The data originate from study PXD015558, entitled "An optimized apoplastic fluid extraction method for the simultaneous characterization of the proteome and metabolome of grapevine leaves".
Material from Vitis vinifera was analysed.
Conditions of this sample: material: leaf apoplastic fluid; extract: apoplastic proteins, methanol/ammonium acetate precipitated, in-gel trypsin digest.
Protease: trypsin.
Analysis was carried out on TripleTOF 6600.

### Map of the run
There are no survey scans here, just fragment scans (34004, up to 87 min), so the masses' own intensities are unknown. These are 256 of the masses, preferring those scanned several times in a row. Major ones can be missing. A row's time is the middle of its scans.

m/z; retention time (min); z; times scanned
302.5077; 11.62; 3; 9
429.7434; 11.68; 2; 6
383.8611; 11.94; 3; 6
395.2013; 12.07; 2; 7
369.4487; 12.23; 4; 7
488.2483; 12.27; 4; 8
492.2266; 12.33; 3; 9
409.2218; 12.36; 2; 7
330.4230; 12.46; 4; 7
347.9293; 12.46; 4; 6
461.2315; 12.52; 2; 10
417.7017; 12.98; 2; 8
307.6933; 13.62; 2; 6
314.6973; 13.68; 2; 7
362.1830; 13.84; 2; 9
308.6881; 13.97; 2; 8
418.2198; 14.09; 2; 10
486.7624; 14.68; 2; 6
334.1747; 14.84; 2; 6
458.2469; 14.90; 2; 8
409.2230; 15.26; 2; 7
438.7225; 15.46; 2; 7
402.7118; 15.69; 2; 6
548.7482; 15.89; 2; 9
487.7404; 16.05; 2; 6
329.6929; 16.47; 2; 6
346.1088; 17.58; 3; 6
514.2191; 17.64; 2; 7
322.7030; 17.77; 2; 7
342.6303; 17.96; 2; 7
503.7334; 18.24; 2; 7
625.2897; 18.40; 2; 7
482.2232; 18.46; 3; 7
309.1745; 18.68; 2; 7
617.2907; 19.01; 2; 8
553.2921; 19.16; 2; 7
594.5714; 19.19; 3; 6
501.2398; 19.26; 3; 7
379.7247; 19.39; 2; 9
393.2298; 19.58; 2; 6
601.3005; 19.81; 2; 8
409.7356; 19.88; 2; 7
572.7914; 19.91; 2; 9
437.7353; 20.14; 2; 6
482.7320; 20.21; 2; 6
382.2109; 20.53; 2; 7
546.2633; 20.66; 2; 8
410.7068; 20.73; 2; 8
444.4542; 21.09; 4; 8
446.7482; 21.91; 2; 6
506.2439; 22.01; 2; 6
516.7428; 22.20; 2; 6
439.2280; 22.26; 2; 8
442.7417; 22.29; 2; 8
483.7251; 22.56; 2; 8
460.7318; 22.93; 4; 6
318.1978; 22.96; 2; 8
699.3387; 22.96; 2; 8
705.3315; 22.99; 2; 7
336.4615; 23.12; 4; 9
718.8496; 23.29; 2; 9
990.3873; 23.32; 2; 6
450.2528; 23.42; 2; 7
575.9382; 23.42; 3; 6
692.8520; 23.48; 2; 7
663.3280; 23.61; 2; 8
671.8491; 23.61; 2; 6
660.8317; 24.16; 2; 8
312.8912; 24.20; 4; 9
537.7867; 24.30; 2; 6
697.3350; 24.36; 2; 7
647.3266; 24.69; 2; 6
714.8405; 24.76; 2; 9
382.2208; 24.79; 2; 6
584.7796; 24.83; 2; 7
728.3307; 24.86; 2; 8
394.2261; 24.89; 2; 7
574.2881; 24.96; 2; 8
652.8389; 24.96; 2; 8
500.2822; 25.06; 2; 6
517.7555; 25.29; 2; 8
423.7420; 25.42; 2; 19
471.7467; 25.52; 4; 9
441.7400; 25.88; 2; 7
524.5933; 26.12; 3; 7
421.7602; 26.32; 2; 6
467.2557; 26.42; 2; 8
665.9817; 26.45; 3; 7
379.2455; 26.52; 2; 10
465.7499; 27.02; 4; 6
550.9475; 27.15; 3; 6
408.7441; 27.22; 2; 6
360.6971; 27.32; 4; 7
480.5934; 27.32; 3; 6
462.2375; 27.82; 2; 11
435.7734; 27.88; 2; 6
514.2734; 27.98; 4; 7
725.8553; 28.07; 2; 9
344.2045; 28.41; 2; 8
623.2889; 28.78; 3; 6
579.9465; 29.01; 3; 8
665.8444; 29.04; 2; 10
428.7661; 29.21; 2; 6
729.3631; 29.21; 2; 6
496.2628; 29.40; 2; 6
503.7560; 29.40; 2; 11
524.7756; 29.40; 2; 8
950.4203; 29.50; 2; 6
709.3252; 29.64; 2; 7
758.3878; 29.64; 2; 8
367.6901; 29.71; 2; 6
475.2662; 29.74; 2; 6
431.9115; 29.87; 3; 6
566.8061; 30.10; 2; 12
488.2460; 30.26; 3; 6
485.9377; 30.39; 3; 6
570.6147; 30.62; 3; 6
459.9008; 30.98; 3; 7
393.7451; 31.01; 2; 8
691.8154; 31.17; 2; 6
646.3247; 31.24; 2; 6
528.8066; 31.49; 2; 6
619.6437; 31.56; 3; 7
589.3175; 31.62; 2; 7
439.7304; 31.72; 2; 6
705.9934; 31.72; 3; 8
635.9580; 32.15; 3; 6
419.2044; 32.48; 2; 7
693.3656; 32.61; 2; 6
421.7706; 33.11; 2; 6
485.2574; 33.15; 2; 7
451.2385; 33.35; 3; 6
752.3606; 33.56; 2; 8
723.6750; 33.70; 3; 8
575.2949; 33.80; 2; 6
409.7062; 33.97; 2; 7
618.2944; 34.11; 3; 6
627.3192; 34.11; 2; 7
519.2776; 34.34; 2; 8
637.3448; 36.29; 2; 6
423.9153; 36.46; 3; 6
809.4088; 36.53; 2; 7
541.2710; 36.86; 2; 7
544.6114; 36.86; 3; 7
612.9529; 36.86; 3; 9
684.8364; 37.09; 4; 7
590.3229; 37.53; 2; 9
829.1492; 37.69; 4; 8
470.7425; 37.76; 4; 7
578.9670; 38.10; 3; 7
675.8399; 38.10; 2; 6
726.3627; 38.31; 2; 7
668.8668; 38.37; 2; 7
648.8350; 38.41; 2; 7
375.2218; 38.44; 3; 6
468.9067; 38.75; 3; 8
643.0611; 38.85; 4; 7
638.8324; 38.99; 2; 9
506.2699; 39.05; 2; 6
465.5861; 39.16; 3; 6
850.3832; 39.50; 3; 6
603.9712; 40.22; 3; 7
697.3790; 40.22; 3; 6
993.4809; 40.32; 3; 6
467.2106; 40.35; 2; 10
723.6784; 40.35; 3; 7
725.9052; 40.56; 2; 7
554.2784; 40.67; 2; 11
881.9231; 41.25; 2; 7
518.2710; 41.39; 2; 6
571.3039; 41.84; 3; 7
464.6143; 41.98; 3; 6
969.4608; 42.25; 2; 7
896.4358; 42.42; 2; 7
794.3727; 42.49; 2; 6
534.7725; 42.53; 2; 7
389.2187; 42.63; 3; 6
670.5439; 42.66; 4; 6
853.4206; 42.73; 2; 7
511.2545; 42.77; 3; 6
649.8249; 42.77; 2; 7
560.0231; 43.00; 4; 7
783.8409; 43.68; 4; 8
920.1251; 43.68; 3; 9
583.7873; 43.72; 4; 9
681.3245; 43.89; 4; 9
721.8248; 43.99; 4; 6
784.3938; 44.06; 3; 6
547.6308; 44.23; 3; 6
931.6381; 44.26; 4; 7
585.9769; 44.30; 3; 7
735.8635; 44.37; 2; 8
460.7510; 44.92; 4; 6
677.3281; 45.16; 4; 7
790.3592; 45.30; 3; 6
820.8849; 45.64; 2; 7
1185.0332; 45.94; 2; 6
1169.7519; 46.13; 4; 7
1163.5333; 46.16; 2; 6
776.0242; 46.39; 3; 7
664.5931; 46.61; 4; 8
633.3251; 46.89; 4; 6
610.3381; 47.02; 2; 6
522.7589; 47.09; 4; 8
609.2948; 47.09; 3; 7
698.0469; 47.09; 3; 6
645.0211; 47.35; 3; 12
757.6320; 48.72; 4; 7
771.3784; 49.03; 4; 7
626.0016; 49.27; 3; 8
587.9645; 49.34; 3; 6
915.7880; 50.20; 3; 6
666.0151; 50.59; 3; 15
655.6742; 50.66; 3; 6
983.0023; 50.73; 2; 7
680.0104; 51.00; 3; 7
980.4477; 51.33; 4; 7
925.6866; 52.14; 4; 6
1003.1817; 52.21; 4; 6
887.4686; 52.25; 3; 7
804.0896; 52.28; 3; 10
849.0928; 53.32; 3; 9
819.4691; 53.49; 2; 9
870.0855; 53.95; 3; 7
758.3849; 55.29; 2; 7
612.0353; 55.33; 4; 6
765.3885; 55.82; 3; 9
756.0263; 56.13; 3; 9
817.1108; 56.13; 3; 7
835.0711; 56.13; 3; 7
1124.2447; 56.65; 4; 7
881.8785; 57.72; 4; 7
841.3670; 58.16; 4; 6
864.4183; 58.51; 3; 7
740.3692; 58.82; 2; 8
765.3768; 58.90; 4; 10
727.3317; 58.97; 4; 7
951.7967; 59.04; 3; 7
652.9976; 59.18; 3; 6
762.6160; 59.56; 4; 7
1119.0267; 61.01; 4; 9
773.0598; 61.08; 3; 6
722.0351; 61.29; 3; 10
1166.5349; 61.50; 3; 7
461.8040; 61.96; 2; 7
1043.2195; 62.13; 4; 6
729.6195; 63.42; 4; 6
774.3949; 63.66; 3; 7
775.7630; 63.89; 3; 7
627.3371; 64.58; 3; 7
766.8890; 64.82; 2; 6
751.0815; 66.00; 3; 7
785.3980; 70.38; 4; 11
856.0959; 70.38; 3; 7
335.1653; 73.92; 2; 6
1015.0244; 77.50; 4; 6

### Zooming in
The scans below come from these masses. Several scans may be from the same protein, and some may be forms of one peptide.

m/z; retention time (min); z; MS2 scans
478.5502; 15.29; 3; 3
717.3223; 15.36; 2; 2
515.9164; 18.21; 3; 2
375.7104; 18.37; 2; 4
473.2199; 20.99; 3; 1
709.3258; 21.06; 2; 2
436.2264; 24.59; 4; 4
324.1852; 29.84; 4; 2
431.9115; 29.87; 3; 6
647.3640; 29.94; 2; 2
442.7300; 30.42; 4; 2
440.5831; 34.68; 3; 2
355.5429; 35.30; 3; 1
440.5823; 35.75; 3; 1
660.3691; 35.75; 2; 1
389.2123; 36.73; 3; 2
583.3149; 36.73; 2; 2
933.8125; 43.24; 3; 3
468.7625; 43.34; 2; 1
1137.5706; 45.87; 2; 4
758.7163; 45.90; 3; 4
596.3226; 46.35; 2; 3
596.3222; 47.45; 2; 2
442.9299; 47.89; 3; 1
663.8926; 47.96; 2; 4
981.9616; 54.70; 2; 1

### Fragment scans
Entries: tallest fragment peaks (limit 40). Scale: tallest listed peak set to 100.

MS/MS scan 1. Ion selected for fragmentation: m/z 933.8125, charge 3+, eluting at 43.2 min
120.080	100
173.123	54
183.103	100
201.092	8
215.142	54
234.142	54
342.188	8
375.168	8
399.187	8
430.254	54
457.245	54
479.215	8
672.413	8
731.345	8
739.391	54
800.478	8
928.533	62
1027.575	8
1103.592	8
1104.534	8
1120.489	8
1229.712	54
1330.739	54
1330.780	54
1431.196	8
What it could be: {"VTISSENANAFSTFTTTVQQKNPSVK": 0.90}
Protein: GH18 domain-containing protein (VitviT2T_016823, A0ABY9CUI3)
Peak labels: 430.254 y4, 672.413 y6, 800.478 y7, 928.533 y8, 1027.575 y9, 1229.712 y11, 1330.739 y12, 739.391 y13^2+, 731.345 b7, 173.123 a2, 215.142 int TI, 457.245 int TVQQ, 120.080 imm. F

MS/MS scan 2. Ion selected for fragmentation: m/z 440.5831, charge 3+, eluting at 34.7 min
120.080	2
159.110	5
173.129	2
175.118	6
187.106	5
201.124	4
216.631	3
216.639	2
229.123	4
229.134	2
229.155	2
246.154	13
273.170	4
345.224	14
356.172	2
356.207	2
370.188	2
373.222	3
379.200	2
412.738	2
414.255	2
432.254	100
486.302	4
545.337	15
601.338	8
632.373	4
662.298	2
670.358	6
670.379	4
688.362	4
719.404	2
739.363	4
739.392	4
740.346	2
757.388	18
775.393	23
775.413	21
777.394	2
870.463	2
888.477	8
What it could be: {"[Delta:H(2)C(2)]-KAFIDSSISVAR": 0.85}
Protein: a variant or close relative of GH18 domain-containing protein (VitviT2T_016823, A0ABY9CUI3)
Peak labels: 175.118 y1, 246.154 y2, 345.224 y3, 432.254 y4, 216.631 y4^2+, 545.337 y5, 273.170 y5^2+, 632.373 y6, 719.404 y7, 373.222 b3, 486.302 b4, 601.338 b5, 688.362 b6, 775.393 b7, 888.477 b8, 670.358 b6-H2O, 757.388 b7-H2O, 379.200 b7-H2O^2+, 870.463 b8-H2O, 159.110 int SV-CO, 173.129 int SI-CO, 187.106 int SV, 201.124 int SI, 120.080 imm. F

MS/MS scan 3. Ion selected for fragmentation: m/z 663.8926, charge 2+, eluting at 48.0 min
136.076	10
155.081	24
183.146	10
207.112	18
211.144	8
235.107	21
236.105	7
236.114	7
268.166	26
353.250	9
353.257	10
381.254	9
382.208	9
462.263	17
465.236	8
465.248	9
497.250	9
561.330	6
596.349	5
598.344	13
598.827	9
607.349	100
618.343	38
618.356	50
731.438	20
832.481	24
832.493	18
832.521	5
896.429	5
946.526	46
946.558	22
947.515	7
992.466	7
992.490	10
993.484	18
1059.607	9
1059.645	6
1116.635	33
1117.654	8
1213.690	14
What it could be: {"IPGLNTLGVSLSR": 0.99}
Protein: Germin-like protein (VIT_14s0060g00120, Q0MYQ7)
Peak labels: 462.263 y4, 561.330 y5, 618.356 y6, 731.438 y7, 832.493 y8, 946.526 y9, 1059.607 y10, 1116.635 y11, 1213.690 y12, 607.349 y12^2+, 211.144 b2, 268.166 b3, 381.254 b4, 596.349 b6, 465.248 y9-NH3^2+, 598.344 y12-H2O^2+, 598.827 y12-NH3^2+, 183.146 a2, 353.257 a4, 155.081 int PG, 382.208 int PGLN, 947.515 y9 13C, 1117.654 y11 13C

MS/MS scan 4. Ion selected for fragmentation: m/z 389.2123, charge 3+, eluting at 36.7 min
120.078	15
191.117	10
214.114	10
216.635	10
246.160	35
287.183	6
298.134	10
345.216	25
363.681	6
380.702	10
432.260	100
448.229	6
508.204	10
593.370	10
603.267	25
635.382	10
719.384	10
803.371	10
Compared with scan 2, the neutral mass is about 154.11 Da lighter. Shared peaks include scan 2's y2, y3, y4 and y4^2+.
What it could be: {"AFIDSSISVAR": 0.90}
Protein: a variant or close relative of GH18 domain-containing protein (VitviT2T_016823, A0ABY9CUI3)
Peak labels: 246.160 y2, 345.216 y3, 432.260 y4, 216.635 y4^2+, 719.384 y7, 603.267 b6-H2O, 803.371 b8-H2O, 191.117 a2, 120.078 imm. F

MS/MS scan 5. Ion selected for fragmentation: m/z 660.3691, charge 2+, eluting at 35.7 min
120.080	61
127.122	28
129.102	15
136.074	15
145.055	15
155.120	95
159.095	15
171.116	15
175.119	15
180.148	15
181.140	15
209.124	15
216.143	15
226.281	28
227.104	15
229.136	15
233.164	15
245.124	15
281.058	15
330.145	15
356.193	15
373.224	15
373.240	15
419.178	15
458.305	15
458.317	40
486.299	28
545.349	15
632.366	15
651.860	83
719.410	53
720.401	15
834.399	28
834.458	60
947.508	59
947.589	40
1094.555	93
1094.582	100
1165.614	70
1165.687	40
Same neutral mass as scan 2, in a different charge state. The peaks in common include that scan's b3, b4, y1, y5, y6 and y7.
What it could be: {"[Delta:H(2)C(2)]-KAFIDSSISVAR": 0.90}
Protein: a variant or close relative of GH18 domain-containing protein (VitviT2T_016823, A0ABY9CUI3)
Peak labels: 175.119 y1, 545.349 y5, 632.366 y6, 719.410 y7, 834.458 y8, 947.508 y9, 1094.582 y10, 1165.614 y11, 155.120 b1, 373.224 b3, 486.299 b4, 229.136 y2-NH3, 209.124 b2-NH3, 356.193 b3-NH3, 127.122 a1, 458.317 a4, 651.860 parent-NH3^2+, 171.116 int VA, 120.080 imm. F, 720.401 y7 13C

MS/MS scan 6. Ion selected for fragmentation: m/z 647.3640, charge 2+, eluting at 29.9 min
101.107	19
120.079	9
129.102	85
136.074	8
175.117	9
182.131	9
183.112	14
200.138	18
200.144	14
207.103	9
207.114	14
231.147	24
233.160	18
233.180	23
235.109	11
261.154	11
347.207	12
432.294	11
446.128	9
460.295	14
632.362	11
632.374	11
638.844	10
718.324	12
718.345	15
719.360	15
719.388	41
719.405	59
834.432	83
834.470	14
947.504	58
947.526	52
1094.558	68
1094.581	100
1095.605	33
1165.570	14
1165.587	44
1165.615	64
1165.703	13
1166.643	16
Compared with scan 5, the neutral mass is about 26.01 Da lighter. The peaks in common include scan 5's y1, y6, y7, y9, y10 and y11. Shifted by that mass: that scan's b3 to 347.207, b4 to 460.295.
What it could be: {"KAFIDSSISVAR": 0.99}
Protein: a variant or close relative of GH18 domain-containing protein (VitviT2T_016823, A0ABY9CUI3)
Peak labels: 175.117 y1, 632.374 y6, 719.405 y7, 834.432 y8, 947.526 y9, 1094.581 y10, 1165.615 y11, 200.138 b2, 347.207 b3, 460.295 b4, 182.131 b2-H2O, 183.112 b2-NH3, 101.107 a1, 432.294 a4, 638.844 parent-NH3^2+, 120.079 imm. F

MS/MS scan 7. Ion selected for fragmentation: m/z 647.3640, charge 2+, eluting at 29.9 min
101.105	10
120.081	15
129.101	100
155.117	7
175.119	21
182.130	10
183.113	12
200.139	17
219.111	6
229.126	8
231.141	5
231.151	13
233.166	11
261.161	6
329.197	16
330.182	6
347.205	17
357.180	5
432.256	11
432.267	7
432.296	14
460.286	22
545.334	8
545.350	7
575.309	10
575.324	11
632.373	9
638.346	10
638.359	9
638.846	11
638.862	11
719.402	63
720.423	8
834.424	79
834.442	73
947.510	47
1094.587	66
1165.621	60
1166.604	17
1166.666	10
Same precursor as scan 6 and at about the same time. The peaks in common include that scan's b4, y1, y6, y7, y8, y9, y10 and y11.
What it could be: {"KAFIDSSISVAR": 0.99}
Protein: a variant or close relative of GH18 domain-containing protein (VitviT2T_016823, A0ABY9CUI3)
Peak labels: 175.119 y1, 432.256 y4, 545.334 y5, 632.373 y6, 719.402 y7, 834.424 y8, 947.510 y9, 1094.587 y10, 1165.621 y11, 200.139 b2, 347.205 b3, 460.286 b4, 575.324 b5, 229.126 y2-NH3, 182.130 b2-H2O, 183.113 b2-NH3, 329.197 b3-H2O, 330.182 b3-NH3, 101.105 a1, 432.296 a4, 638.359 parent-H2O^2+, 638.846 parent-NH3^2+, 219.111 int AF, 233.166 int FI-CO, 261.161 int FI, 120.081 imm. F, 638.862 parent-H2O^2+ 13C

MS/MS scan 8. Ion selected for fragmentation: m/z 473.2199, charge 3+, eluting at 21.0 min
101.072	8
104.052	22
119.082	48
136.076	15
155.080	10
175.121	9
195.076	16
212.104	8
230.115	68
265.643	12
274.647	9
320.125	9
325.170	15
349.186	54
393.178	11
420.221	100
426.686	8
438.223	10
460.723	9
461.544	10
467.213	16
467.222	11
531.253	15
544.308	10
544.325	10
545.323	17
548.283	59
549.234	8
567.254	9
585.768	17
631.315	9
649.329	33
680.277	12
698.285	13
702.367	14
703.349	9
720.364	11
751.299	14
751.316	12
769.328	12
What it could be: {"TQYSSMATQASSR": 0.99}
Protein: GH18 domain-containing protein (VitviT2T_016823, A0ABY9CUI3)
Peak labels: 175.121 y1, 349.186 y3, 420.221 y4, 548.283 y5, 274.647 y5^2+, 649.329 y6, 325.170 y6^2+, 720.364 y7, 230.115 b2, 393.178 b3, 567.254 b5, 698.285 b6, 769.328 b7, 531.253 y5-NH3, 265.643 y5-H2O^2+, 631.315 y6-H2O, 702.367 y7-H2O, 703.349 y7-NH3, 460.723 y9-H2O^2+, 585.768 y11-H2O^2+, 212.104 b2-H2O, 549.234 b5-H2O, 680.277 b6-H2O, 751.316 b7-H2O, 467.213 parent-H2O^3+, 101.072 imm. Q, 104.052 imm. M, 136.076 imm. Y

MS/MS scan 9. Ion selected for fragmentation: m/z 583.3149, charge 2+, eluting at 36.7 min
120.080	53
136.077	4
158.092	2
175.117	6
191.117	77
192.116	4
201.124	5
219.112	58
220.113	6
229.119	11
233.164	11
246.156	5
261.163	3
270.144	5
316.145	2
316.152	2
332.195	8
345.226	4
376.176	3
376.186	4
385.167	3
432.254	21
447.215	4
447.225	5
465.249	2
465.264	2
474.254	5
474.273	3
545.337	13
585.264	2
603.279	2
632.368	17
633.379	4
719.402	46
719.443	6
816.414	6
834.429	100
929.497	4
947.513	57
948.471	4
Same neutral mass as scan 4, at another charge and at about the same time. Shared peaks include scan 4's y2, y3 and y4.
What it could be: {"AFIDSSISVAR": 0.99}
Protein: a variant or close relative of GH18 domain-containing protein (VitviT2T_016823, A0ABY9CUI3)
Peak labels: 175.117 y1, 246.156 y2, 345.226 y3, 432.254 y4, 545.337 y5, 632.368 y6, 719.402 y7, 834.429 y8, 947.513 y9, 474.254 y9^2+, 219.112 b2, 332.195 b3, 447.225 b4, 158.092 y1-NH3, 816.414 y8-H2O, 929.497 y9-H2O, 465.249 y9-H2O^2+, 603.279 b6-H2O, 191.117 a2, 201.124 int SI, 229.119 int ID, 233.164 int FI-CO, 261.163 int FI, 316.152 int IDS, 376.186 int FID, 120.080 imm. F, 220.113 b2 13C, 633.379 y6 13C

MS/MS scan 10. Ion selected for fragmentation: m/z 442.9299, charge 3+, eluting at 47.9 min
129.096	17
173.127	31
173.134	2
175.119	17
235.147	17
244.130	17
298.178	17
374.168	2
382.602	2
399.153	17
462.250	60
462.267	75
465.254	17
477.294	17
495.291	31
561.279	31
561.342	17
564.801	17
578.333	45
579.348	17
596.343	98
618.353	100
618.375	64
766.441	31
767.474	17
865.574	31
Same neutral mass as scan 3, in a different charge state and at about the same time. The peaks in common include scan 3's b6, y4, y5 and y6.
What it could be: {"IPGLNTLGVSLSR": 0.99}
Protein: Germin-like protein (VIT_14s0060g00120, Q0MYQ7)
Peak labels: 175.119 y1, 462.267 y4, 561.342 y5, 618.353 y6, 495.291 b5, 596.343 b6, 766.441 b8, 465.254 y9-NH3^2+, 477.294 b5-H2O, 578.333 b6-H2O, 244.130 int GVS

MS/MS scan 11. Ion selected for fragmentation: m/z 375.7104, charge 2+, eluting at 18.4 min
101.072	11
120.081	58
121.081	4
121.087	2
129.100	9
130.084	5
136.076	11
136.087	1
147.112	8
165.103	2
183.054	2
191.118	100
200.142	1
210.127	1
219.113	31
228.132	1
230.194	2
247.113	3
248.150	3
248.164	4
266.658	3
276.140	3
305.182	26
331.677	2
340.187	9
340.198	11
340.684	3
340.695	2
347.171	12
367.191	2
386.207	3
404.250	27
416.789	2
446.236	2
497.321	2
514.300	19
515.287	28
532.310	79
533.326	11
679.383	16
What it could be: {"AFQVGTK": 0.99}
Protein: Germin-like protein (VIT_14s0060g00120, Q0MYQ7)
Peak labels: 147.112 y1, 248.164 y2, 305.182 y3, 404.250 y4, 532.310 y5, 266.658 y5^2+, 679.383 y6, 340.198 y6^2+, 219.113 b2, 347.171 b3, 446.236 b4, 129.100 y1-H2O, 130.084 y1-NH3, 514.300 y5-H2O, 515.287 y5-NH3, 331.677 y6-NH3^2+, 191.118 a2, 200.142 int QV-CO, 228.132 int QV, 276.140 int FQ, 386.207 int QVGT, 101.072 imm. Q, 120.081 imm. F, 121.087 imm. F 13C, 340.695 y6^2+ 13C

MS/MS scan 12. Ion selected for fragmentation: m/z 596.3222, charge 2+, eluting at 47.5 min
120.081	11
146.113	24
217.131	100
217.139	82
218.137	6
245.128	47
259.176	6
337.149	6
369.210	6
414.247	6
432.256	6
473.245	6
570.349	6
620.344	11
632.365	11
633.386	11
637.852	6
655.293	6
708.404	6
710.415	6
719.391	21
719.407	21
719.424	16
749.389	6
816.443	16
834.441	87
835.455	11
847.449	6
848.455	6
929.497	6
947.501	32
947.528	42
Against scan 9, the neutral mass is about 26.01 Da heavier. Recurring here: scan 9's y4, y6, y7, y8 and y9. Shifted by that mass: that scan's b2 to 245.128, b4 to 473.245.
What it could be: {"[Delta:H(2)C(2)]-AFIDSSISVAR": 0.80}
Protein: a variant or close relative of GH18 domain-containing protein (VitviT2T_016823, A0ABY9CUI3), if the peptide is right
Peak labels: 432.256 y4, 632.365 y6, 719.407 y7, 834.441 y8, 947.528 y9, 245.128 b2, 473.245 b4, 847.449 b8, 414.247 y4-H2O, 816.443 y8-H2O, 929.497 y9-H2O, 217.131 a2, 120.081 imm. F, 218.137 a2 13C, 835.455 y8 13C, 848.455 b8 13C

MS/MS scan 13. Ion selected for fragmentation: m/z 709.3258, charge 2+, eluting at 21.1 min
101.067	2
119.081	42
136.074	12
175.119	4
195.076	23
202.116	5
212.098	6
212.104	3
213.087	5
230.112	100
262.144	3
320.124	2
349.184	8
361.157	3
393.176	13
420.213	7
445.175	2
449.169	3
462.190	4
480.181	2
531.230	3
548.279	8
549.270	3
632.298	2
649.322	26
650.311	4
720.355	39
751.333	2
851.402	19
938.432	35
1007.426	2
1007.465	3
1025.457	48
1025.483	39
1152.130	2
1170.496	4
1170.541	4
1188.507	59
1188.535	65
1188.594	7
The same neutral mass as scan 8, in a different charge state and at about the same time. The peaks in common include that scan's b2, b3, y1, y3, y4, y5, y6 and y7.
What it could be: {"TQYSSMATQASSR": 0.99}
Protein: GH18 domain-containing protein (VitviT2T_016823, A0ABY9CUI3)
Peak labels: 175.119 y1, 262.144 y2, 349.184 y3, 420.213 y4, 548.279 y5, 649.322 y6, 720.355 y7, 851.402 y8, 938.432 y9, 1025.457 y10, 1188.535 y11, 230.112 b2, 393.176 b3, 632.298 y6-NH3, 1007.465 y10-H2O, 1170.541 y11-H2O, 212.104 b2-H2O, 213.087 b2-NH3, 462.190 b4-H2O, 202.116 a2, 136.074 imm. Y

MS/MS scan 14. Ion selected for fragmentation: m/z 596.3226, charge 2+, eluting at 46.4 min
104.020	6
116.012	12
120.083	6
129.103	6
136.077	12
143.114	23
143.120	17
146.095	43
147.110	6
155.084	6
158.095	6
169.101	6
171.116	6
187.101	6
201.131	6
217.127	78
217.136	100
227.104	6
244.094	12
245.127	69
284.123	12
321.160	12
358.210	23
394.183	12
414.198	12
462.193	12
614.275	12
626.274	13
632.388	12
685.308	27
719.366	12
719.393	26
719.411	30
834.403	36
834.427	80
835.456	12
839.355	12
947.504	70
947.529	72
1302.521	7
What it could be: {"[Delta:H(2)C(2)]-AFIDSSISVAR": 0.35}
Protein: a variant or close relative of GH18 domain-containing protein (VitviT2T_016823, A0ABY9CUI3), if the peptide is right
Peak labels: 719.411 y7, 834.427 y8, 947.504 y9, 245.127 b2, 358.210 b3, 158.095 y1-NH3, 217.136 a2, 120.083 imm. F

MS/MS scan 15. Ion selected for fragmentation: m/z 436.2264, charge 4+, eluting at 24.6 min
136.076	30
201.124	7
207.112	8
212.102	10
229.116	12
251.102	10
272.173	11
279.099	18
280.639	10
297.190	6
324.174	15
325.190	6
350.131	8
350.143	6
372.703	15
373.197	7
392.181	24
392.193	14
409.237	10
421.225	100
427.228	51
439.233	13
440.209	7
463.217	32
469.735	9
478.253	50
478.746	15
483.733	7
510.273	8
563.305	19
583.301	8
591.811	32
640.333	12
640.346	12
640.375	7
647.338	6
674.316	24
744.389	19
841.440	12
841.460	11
What it could be: {"IDYAPGGLNPPHTHPR": 0.99}
Protein: Germin-like protein (VIT_14s0060g00120, Q0MYQ7)
Peak labels: 272.173 y2, 409.237 y3, 510.273 y4, 647.338 y5, 324.174 y5^2+, 744.389 y6, 372.703 y6^2+, 841.440 y7, 421.225 y7^2+, 478.253 y8^2+, 563.305 y10^2+, 591.811 y11^2+, 640.333 y12^2+, 427.228 y12^3+, 229.116 b2, 392.181 b3, 463.217 b4, 674.316 b7, 469.735 y8-NH3^2+, 583.301 y11-NH3^2+, 201.124 a2, 212.102 int NP, 251.102 int DY-CO, 279.099 int DY, 325.190 int LNP, 350.131 int DYA, 439.233 int PGGLN, 136.076 imm. Y, 478.746 y8^2+ 13C

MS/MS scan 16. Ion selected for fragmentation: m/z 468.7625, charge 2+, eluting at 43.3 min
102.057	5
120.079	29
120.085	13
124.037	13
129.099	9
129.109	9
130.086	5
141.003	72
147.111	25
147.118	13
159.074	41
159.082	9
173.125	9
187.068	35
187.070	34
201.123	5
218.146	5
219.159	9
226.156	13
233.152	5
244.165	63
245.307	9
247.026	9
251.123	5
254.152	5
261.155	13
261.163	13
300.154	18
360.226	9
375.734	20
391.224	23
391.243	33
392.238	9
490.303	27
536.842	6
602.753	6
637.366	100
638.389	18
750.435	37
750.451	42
What it could be: {"GEIFVFPK": 0.99}
Protein: Germin-like protein (VIT_14s0060g00120, Q0MYQ7)
Peak labels: 147.111 y1, 244.165 y2, 490.303 y4, 637.366 y5, 750.451 y6, 375.734 y6^2+, 187.070 b2, 300.154 b3, 129.099 y1-H2O, 130.086 y1-NH3, 226.156 y2-H2O, 159.074 a2, 261.155 int IF, 360.226 int IFV, 102.057 imm. E, 120.079 imm. F

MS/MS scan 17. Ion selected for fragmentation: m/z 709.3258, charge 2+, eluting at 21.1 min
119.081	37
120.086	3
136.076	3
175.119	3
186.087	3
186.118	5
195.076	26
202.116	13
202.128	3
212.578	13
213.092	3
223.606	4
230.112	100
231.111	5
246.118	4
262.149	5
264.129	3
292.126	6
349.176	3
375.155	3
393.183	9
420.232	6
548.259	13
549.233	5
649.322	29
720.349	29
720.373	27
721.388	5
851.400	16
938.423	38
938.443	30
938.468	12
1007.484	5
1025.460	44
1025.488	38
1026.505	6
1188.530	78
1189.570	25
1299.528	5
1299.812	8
Same precursor as scan 13 and at about the same time. Shared peaks include scan 13's y1, y2, y3, y6, y8, y9, y10 and y11.
What it could be: {"TQYSSMATQASSR": 0.99}
Protein: GH18 domain-containing protein (VitviT2T_016823, A0ABY9CUI3)
Peak labels: 175.119 y1, 262.149 y2, 349.176 y3, 420.232 y4, 548.259 y5, 649.322 y6, 720.373 y7, 851.400 y8, 938.443 y9, 1025.460 y10, 1188.530 y11, 230.112 b2, 393.183 b3, 1007.484 y10-H2O, 1299.528 y12-NH3, 213.092 b2-NH3, 375.155 b3-H2O, 549.233 b5-H2O, 202.116 a2, 264.129 int QY-CO, 292.126 int QY, 136.076 imm. Y, 231.111 b2 13C, 721.388 y7 13C

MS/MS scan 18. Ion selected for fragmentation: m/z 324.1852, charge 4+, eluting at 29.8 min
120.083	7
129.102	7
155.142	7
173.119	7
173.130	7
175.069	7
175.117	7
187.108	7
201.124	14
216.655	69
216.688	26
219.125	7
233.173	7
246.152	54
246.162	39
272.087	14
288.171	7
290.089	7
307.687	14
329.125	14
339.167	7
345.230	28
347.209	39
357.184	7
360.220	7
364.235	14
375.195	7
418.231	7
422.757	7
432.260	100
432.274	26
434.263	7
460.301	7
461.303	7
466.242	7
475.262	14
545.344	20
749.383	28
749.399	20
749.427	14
Same neutral mass as scan 6, in a different charge state and at about the same time. Recurring here: scan 6's b3, b4 and y1.
What it could be: {"KAFIDSSISVAR": 0.99}
Protein: a variant or close relative of GH18 domain-containing protein (VitviT2T_016823, A0ABY9CUI3)
Peak labels: 175.117 y1, 246.152 y2, 345.230 y3, 173.119 y3^2+, 432.260 y4, 545.344 y5, 360.220 y7^2+, 347.209 b3, 460.301 b4, 288.171 b5^2+, 749.383 b7, 375.195 b7^2+, 475.262 b9^2+, 307.687 y6-H2O^2+, 466.242 b9-H2O^2+, 173.130 int SI-CO, 175.069 int SS, 187.108 int SV, 201.124 int SI, 120.083 imm. F

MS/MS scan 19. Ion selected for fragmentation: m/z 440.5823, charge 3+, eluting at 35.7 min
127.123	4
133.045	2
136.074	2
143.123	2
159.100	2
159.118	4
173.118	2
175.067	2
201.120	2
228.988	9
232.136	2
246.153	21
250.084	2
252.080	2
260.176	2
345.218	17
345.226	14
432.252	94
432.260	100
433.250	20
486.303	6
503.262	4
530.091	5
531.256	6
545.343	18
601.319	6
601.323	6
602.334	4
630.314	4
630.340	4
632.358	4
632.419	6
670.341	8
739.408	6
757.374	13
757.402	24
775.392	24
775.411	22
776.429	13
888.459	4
The same neutral mass as scan 5, at another charge and at about the same time. The peaks in common include scan 5's b4, y5 and y6.
What it could be: {"[Delta:H(2)C(2)]-KAFIDSSISVAR": 0.70}
Protein: a variant or close relative of GH18 domain-containing protein (VitviT2T_016823, A0ABY9CUI3), if the peptide is right
Peak labels: 246.153 y2, 345.226 y3, 173.118 y3^2+, 432.260 y4, 545.343 y5, 632.358 y6, 486.303 b4, 601.323 b5, 775.392 b7, 888.459 b8, 670.341 b6-H2O, 757.374 b7-H2O, 127.123 a1, 175.067 int SS, 201.120 int SI, 602.334 b5 13C

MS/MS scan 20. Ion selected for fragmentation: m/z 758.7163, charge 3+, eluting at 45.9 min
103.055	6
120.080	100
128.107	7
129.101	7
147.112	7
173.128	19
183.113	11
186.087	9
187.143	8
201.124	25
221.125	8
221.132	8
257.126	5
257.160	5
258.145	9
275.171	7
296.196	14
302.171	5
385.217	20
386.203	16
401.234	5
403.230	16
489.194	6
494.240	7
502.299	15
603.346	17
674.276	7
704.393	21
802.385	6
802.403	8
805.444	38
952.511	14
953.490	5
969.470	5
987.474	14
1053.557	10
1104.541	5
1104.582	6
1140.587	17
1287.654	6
What it could be: {"VTISSENANAFSTFTTTVQQK": 0.99}
Protein: GH18 domain-containing protein (VitviT2T_016823, A0ABY9CUI3)
Peak labels: 147.112 y1, 275.171 y2, 403.230 y3, 502.299 y4, 603.346 y5, 704.393 y6, 805.444 y7, 952.511 y8, 1053.557 y9, 1140.587 y10, 1287.654 y11, 201.124 b2, 401.234 b4, 802.403 b8, 987.474 b10, 129.101 y1-H2O, 257.160 y2-H2O, 258.145 y2-NH3, 385.217 y3-H2O, 386.203 y3-NH3, 183.113 b2-H2O, 296.196 b3-H2O, 969.470 b10-H2O, 173.128 a2, 186.087 int NA, 257.126 int QQ, 302.171 int TIS, 120.080 imm. F

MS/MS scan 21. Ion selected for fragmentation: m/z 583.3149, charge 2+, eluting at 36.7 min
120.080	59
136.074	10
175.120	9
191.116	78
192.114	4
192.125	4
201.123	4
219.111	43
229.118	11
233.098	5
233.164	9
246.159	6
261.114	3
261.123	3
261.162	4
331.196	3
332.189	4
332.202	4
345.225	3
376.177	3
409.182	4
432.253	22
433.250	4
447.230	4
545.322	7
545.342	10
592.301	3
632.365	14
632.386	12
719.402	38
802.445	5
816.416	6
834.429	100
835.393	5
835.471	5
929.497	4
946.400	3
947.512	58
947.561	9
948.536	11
Same precursor as scan 9 and at about the same time. The peaks in common include scan 9's y2, y3, y4, y5, y6, y7, y8 and y9.
What it could be: {"AFIDSSISVAR": 0.99}
Protein: a variant or close relative of GH18 domain-containing protein (VitviT2T_016823, A0ABY9CUI3)
Peak labels: 175.120 y1, 246.159 y2, 345.225 y3, 432.253 y4, 545.342 y5, 632.365 y6, 719.402 y7, 834.429 y8, 947.512 y9, 219.111 b2, 332.202 b3, 447.230 b4, 816.416 y8-H2O, 929.497 y9-H2O, 191.116 a2, 201.123 int SI, 229.118 int ID, 233.164 int FI-CO, 261.162 int FI, 120.080 imm. F, 433.250 y4 13C

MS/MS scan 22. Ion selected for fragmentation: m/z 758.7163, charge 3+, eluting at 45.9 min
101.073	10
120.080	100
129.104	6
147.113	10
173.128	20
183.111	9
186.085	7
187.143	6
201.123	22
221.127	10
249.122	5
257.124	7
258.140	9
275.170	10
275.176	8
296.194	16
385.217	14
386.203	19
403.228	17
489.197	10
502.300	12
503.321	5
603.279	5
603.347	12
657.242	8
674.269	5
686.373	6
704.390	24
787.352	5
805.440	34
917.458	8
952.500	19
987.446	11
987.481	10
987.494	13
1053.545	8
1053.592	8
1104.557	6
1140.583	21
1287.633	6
The same precursor as scan 20 and at about the same time. Shared peaks include scan 20's y4, y5, y6, y7, y8, y9, y10 and y11.
What it could be: {"VTISSENANAFSTFTTTVQQK": 0.99}
Protein: GH18 domain-containing protein (VitviT2T_016823, A0ABY9CUI3)
Peak labels: 147.113 y1, 275.170 y2, 403.228 y3, 502.300 y4, 603.347 y5, 704.390 y6, 805.440 y7, 952.500 y8, 1053.545 y9, 1140.583 y10, 1287.633 y11, 201.123 b2, 987.481 b10, 129.104 y1-H2O, 258.140 y2-NH3, 385.217 y3-H2O, 386.203 y3-NH3, 686.373 y6-H2O, 183.111 b2-H2O, 296.194 b3-H2O, 173.128 a2, 186.085 int NA, 221.127 int TF-CO, 249.122 int TF, 257.124 int QQ, 101.073 imm. Q, 120.080 imm. F

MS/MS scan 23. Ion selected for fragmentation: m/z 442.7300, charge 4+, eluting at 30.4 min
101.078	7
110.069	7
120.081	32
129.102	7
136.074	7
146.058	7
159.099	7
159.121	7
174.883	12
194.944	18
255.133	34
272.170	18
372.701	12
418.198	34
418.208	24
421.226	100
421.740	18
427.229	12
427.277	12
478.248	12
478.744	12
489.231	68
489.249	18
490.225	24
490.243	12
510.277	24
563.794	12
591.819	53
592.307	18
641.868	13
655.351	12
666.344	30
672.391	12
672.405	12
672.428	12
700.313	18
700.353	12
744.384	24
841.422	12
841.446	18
Compared with scan 15, the neutral mass is about 26.01 Da heavier. Shared peaks include that scan's y4, y6, y6^2+, y7, y7^2+, y8^2+, y11^2+ and y12^3+. Shifted by that mass: that scan's b2 to 255.133, b3 to 418.198, b4 to 489.231.
What it could be: {"[Delta:H(2)C(2)]-IDYAPGGLNPPHTHPR": 0.85}
Protein: Germin-like protein (VIT_14s0060g00120, Q0MYQ7)
Peak labels: 272.170 y2, 510.277 y4, 744.384 y6, 372.701 y6^2+, 841.446 y7, 421.226 y7^2+, 478.248 y8^2+, 591.819 y11^2+, 427.229 y12^3+, 255.133 b2, 418.198 b3, 489.231 b4, 110.069 imm. H, 136.074 imm. Y, 478.744 y8^2+ 13C, 490.243 b4 13C

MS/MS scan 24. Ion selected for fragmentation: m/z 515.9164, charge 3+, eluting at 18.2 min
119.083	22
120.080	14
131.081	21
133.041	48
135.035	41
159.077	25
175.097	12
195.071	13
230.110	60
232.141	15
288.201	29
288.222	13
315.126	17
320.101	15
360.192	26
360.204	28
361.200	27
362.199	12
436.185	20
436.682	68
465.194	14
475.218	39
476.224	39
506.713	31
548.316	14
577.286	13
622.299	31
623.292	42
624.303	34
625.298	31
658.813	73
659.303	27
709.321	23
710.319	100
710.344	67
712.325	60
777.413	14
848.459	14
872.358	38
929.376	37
Against scan 8, this peptide measures about 128.09 Da heavier. Recurring here: scan 8's b2. Shifted by that mass: that scan's y4 to 548.316 (y5 here), y6 to 777.413 (y7 here), y7 to 848.459 (y8 here).
What it could be: {"TQYSSMATQASSRK": 0.90}
Protein: GH18 domain-containing protein (VitviT2T_016823, A0ABY9CUI3)
Peak labels: 548.316 y5, 777.413 y7, 848.459 y8, 577.286 y11^2+, 658.813 y12^2+, 230.110 b2

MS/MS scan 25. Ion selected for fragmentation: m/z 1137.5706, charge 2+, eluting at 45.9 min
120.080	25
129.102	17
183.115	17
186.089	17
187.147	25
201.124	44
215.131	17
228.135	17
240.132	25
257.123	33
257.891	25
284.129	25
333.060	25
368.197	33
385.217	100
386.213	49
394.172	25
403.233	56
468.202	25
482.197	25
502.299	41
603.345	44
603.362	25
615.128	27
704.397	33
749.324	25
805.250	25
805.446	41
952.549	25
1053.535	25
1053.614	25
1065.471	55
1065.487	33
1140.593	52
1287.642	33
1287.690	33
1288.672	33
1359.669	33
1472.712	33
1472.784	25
The same neutral mass as scan 20, at another charge and at about the same time. Shared peaks include that scan's y3, y4, y5, y6, y7, y9, y10 and y11.
What it could be: {"VTISSENANAFSTFTTTVQQK": 0.99}
Protein: GH18 domain-containing protein (VitviT2T_016823, A0ABY9CUI3)
Peak labels: 403.233 y3, 502.299 y4, 603.345 y5, 704.397 y6, 805.446 y7, 1053.535 y9, 1140.593 y10, 1287.642 y11, 1472.712 y13, 201.124 b2, 129.102 y1-H2O, 385.217 y3-H2O, 386.213 y3-NH3, 183.115 b2-H2O, 257.123 int ANA, 120.080 imm. F

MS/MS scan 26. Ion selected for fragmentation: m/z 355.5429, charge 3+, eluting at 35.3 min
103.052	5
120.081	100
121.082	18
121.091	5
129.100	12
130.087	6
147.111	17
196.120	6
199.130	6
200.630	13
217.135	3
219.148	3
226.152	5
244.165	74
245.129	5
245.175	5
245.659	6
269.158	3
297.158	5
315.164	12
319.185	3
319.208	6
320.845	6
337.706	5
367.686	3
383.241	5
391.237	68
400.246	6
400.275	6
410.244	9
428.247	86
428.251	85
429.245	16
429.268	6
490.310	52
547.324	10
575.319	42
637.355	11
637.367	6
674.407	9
Compared with scan 16, the neutral mass is about 128.10 Da heavier. Recurring here: that scan's y1, y2, y4 and y5. Shifted by that mass: scan 16's b2 to 315.164 (b3 here), b3 to 428.251 (b4 here).
What it could be: {"KGEIFVFPK": 0.99}
Protein: Germin-like protein (VIT_14s0060g00120, Q0MYQ7)
Peak labels: 147.111 y1, 244.165 y2, 391.237 y3, 196.120 y3^2+, 490.310 y4, 245.659 y4^2+, 637.367 y5, 319.185 y5^2+, 315.164 b3, 428.251 b4, 575.319 b5, 674.407 b6, 337.706 b6^2+, 129.100 y1-H2O, 130.087 y1-NH3, 226.152 y2-H2O, 297.158 b3-H2O, 410.244 b4-H2O, 547.324 a5, 217.135 int FP-CO, 245.129 int FP, 120.081 imm. F

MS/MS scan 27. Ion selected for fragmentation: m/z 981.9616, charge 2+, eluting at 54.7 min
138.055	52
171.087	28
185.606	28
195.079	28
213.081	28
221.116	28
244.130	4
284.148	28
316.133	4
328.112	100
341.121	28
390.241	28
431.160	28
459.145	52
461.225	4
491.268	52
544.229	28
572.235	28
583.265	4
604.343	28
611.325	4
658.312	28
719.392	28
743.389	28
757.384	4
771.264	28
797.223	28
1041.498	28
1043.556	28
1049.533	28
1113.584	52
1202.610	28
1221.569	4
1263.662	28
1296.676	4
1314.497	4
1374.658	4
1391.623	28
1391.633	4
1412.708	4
What it could be: {"DPDMLQDVC[Carbamidomethyl]VADLTSGVK": 0.99}
Protein: Germin-like protein (VIT_14s0060g00120, Q0MYQ7)
Peak labels: 390.241 y4, 491.268 y5, 604.343 y6, 719.392 y7, 1049.533 y10, 1263.662 y12, 1391.633 y13, 213.081 b2, 328.112 b3, 459.145 b4, 572.235 b5, 1374.658 y13-NH3, 195.079 b2-H2O, 431.160 a4, 244.130 int SGV

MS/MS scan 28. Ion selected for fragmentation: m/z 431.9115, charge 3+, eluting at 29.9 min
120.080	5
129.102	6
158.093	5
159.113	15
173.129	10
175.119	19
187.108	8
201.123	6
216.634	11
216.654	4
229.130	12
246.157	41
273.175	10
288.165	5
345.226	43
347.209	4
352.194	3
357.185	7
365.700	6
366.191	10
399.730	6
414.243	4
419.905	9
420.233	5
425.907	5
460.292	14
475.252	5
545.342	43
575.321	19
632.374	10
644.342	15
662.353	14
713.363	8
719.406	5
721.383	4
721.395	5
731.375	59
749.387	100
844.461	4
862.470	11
The same neutral mass as scan 6, at another charge and at about the same time. Shared peaks include that scan's b3, b4, y1, y6 and y7.
What it could be: {"KAFIDSSISVAR": 0.99}
Protein: a variant or close relative of GH18 domain-containing protein (VitviT2T_016823, A0ABY9CUI3)
Peak labels: 175.119 y1, 246.157 y2, 345.226 y3, 216.634 y4^2+, 545.342 y5, 273.175 y5^2+, 632.374 y6, 719.406 y7, 347.209 b3, 460.292 b4, 575.321 b5, 288.165 b5^2+, 662.353 b6, 749.387 b7, 862.470 b8, 475.252 b9^2+, 158.093 y1-NH3, 229.130 y2-NH3, 414.243 y4-H2O, 644.342 b6-H2O, 731.375 b7-H2O, 366.191 b7-H2O^2+, 844.461 b8-H2O, 721.395 a7, 425.907 parent-H2O^3+, 159.113 int SV-CO, 173.129 int SI-CO, 187.108 int SV, 201.123 int SI, 120.080 imm. F

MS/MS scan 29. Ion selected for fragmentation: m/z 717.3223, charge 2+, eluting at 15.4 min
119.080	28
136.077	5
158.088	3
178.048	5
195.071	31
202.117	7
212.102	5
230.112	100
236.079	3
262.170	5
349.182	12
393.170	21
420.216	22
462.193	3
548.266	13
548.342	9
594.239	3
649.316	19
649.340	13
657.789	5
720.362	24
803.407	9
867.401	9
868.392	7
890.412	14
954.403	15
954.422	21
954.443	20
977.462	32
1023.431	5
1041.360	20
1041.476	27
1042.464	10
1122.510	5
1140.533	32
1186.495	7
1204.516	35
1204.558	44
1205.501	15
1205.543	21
Compared with scan 8, this peptide measures about 15.99 Da heavier. Recurring here: scan 8's b2, b3, y3, y4, y6 and y7.
What it could be: {"TQYSSM[Oxidation]ATQASSR": 0.99}
Protein: GH18 domain-containing protein (VitviT2T_016823, A0ABY9CUI3)
Peak labels: 349.182 y3, 420.216 y4, 548.266 y5, 649.316 y6, 720.362 y7, 867.401 y8, 954.422 y9, 1041.476 y10, 1204.516 y11, 230.112 b2, 393.170 b3, 158.088 y1-NH3, 890.412 y9-CH4SO, 977.462 y10-CH4SO, 1023.431 y10-H2O, 1140.533 y11-CH4SO, 1186.495 y11-H2O, 594.239 y11-NH3^2+, 657.789 y12-H2O^2+, 212.102 b2-H2O, 462.193 b4-H2O, 202.117 a2, 136.077 imm. Y, 868.392 y8 13C, 1042.464 y10 13C, 1205.501 y11 13C

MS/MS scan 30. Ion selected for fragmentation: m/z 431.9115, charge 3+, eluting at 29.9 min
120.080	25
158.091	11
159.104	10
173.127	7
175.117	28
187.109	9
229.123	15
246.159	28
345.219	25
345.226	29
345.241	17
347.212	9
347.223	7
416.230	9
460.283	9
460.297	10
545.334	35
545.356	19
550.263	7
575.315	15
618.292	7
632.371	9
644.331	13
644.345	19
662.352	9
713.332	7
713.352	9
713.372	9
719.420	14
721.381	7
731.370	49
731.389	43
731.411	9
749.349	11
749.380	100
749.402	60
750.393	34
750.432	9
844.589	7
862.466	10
Same precursor as scan 28 and at about the same time. Shared peaks include that scan's b7, b8, y1, y2, y3, y5, y6 and y7.
What it could be: {"KAFIDSSISVAR": 0.99}
Protein: a variant or close relative of GH18 domain-containing protein (VitviT2T_016823, A0ABY9CUI3)
Peak labels: 175.117 y1, 246.159 y2, 345.226 y3, 545.334 y5, 632.371 y6, 719.420 y7, 347.212 b3, 460.297 b4, 575.315 b5, 662.352 b6, 749.380 b7, 862.466 b8, 158.091 y1-NH3, 229.123 y2-NH3, 644.345 b6-H2O, 731.370 b7-H2O, 721.381 a7, 187.109 int SV, 120.080 imm. F, 750.393 b7 13C

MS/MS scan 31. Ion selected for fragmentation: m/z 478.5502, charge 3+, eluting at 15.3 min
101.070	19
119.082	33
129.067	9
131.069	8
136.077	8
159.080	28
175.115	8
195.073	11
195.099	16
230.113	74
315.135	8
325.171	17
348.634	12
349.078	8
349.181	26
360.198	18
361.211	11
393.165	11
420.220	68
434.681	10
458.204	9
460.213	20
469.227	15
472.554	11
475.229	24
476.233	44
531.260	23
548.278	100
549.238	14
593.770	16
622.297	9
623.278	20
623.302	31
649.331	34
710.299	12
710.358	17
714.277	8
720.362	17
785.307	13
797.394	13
The same neutral mass as scan 29, at another charge and at about the same time. Recurring here: that scan's b2, b3, y3, y4, y5, y6 and y7.
What it could be: {"TQYSSM[Oxidation]ATQASSR": 0.99}
Protein: GH18 domain-containing protein (VitviT2T_016823, A0ABY9CUI3)
Peak labels: 175.115 y1, 349.181 y3, 420.220 y4, 548.278 y5, 649.331 y6, 325.171 y6^2+, 720.362 y7, 230.113 b2, 393.165 b3, 714.277 b6, 785.307 b7, 531.260 y5-NH3, 593.770 y11-H2O^2+, 549.238 b5-H2O, 472.554 parent-H2O^3+, 159.080 int AS, 101.070 imm. Q, 136.077 imm. Y

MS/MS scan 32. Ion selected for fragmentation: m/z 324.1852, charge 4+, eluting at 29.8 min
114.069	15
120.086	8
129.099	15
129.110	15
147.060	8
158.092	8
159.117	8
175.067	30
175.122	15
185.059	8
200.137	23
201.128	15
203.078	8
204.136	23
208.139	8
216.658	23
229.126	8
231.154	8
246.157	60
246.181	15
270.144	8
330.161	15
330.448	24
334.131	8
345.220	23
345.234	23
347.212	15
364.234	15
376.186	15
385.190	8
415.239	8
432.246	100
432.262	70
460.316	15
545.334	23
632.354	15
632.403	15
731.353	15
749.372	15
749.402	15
The same precursor as scan 18 and at about the same time. Shared peaks include that scan's b3, b7, y1, y2, y3, y4 and y5.
What it could be: {"KAFIDSSISVAR": 0.99}
Protein: a variant or close relative of GH18 domain-containing protein (VitviT2T_016823, A0ABY9CUI3)
Peak labels: 175.122 y1, 246.157 y2, 345.220 y3, 432.262 y4, 545.334 y5, 632.354 y6, 200.137 b2, 347.212 b3, 749.372 b7, 158.092 y1-NH3, 229.126 y2-NH3, 415.239 y4-NH3, 731.353 b7-H2O, 376.186 int FID, 129.110 imm. R

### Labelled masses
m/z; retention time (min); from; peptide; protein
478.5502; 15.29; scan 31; TQYSSM[Oxidation]ATQASSR; GH18 domain-containing protein (A0ABY9CUI3)
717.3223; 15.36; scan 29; TQYSSM[Oxidation]ATQASSR; GH18 domain-containing protein (A0ABY9CUI3)
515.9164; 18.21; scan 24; TQYSSMATQASSRK; GH18 domain-containing protein (A0ABY9CUI3)
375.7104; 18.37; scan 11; AFQVGTK; Germin-like protein (Q0MYQ7)
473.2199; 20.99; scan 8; TQYSSMATQASSR; GH18 domain-containing protein (A0ABY9CUI3)
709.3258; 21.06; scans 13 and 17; TQYSSMATQASSR; GH18 domain-containing protein (A0ABY9CUI3)
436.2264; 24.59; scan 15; IDYAPGGLNPPHTHPR; Germin-like protein (Q0MYQ7)
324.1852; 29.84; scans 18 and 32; KAFIDSSISVAR; a variant or close relative of GH18 domain-containing protein (A0ABY9CUI3)
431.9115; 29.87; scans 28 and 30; KAFIDSSISVAR; a variant or close relative of GH18 domain-containing protein (A0ABY9CUI3)
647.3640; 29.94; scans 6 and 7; KAFIDSSISVAR; a variant or close relative of GH18 domain-containing protein (A0ABY9CUI3)
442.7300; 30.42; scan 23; [Delta:H(2)C(2)]-IDYAPGGLNPPHTHPR; Germin-like protein (Q0MYQ7)
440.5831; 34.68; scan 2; [Delta:H(2)C(2)]-KAFIDSSISVAR; a variant or close relative of GH18 domain-containing protein (A0ABY9CUI3)
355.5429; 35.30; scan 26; KGEIFVFPK; Germin-like protein (Q0MYQ7)
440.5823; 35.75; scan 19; [Delta:H(2)C(2)]-KAFIDSSISVAR (uncertain); a variant or close relative of GH18 domain-containing protein (A0ABY9CUI3), if the peptide is right
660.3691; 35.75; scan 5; [Delta:H(2)C(2)]-KAFIDSSISVAR; a variant or close relative of GH18 domain-containing protein (A0ABY9CUI3)
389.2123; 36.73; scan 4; AFIDSSISVAR; a variant or close relative of GH18 domain-containing protein (A0ABY9CUI3)
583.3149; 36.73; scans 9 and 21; AFIDSSISVAR; a variant or close relative of GH18 domain-containing protein (A0ABY9CUI3)
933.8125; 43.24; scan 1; VTISSENANAFSTFTTTVQQKNPSVK; GH18 domain-containing protein (A0ABY9CUI3)
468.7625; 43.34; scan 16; GEIFVFPK; Germin-like protein (Q0MYQ7)
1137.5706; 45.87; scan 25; VTISSENANAFSTFTTTVQQK; GH18 domain-containing protein (A0ABY9CUI3)
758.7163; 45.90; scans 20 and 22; VTISSENANAFSTFTTTVQQK; GH18 domain-containing protein (A0ABY9CUI3)
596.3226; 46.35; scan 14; [Delta:H(2)C(2)]-AFIDSSISVAR (only a guess); a variant or close relative of GH18 domain-containing protein (A0ABY9CUI3), if the peptide is right
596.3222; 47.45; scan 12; [Delta:H(2)C(2)]-AFIDSSISVAR (uncertain); a variant or close relative of GH18 domain-containing protein (A0ABY9CUI3), if the peptide is right
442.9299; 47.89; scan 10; IPGLNTLGVSLSR; Germin-like protein (Q0MYQ7)
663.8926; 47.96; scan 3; IPGLNTLGVSLSR; Germin-like protein (Q0MYQ7)
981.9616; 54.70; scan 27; DPDMLQDVC[Carbamidomethyl]VADLTSGVK; Germin-like protein (Q0MYQ7)

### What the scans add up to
- Scans 1, 2, 4, 5, 6, 7, 8, 9, 13, 17, 18, 20, 21, 22, 24, 25, 28, 29, 30, 31 and 32: 6 peptides of GH18 domain-containing protein (VitviT2T_016823, A0ABY9CUI3) or of its close relatives. Scans 12, 14 and 19 may belong here too.
- Scans 3, 10, 11, 15, 16, 23, 26 and 27: 6 peptides of Germin-like protein (VIT_14s0060g00120, Q0MYQ7). These scans cover residues 22-39, 83-111, 141-149 and 198-204 of its 217 residues.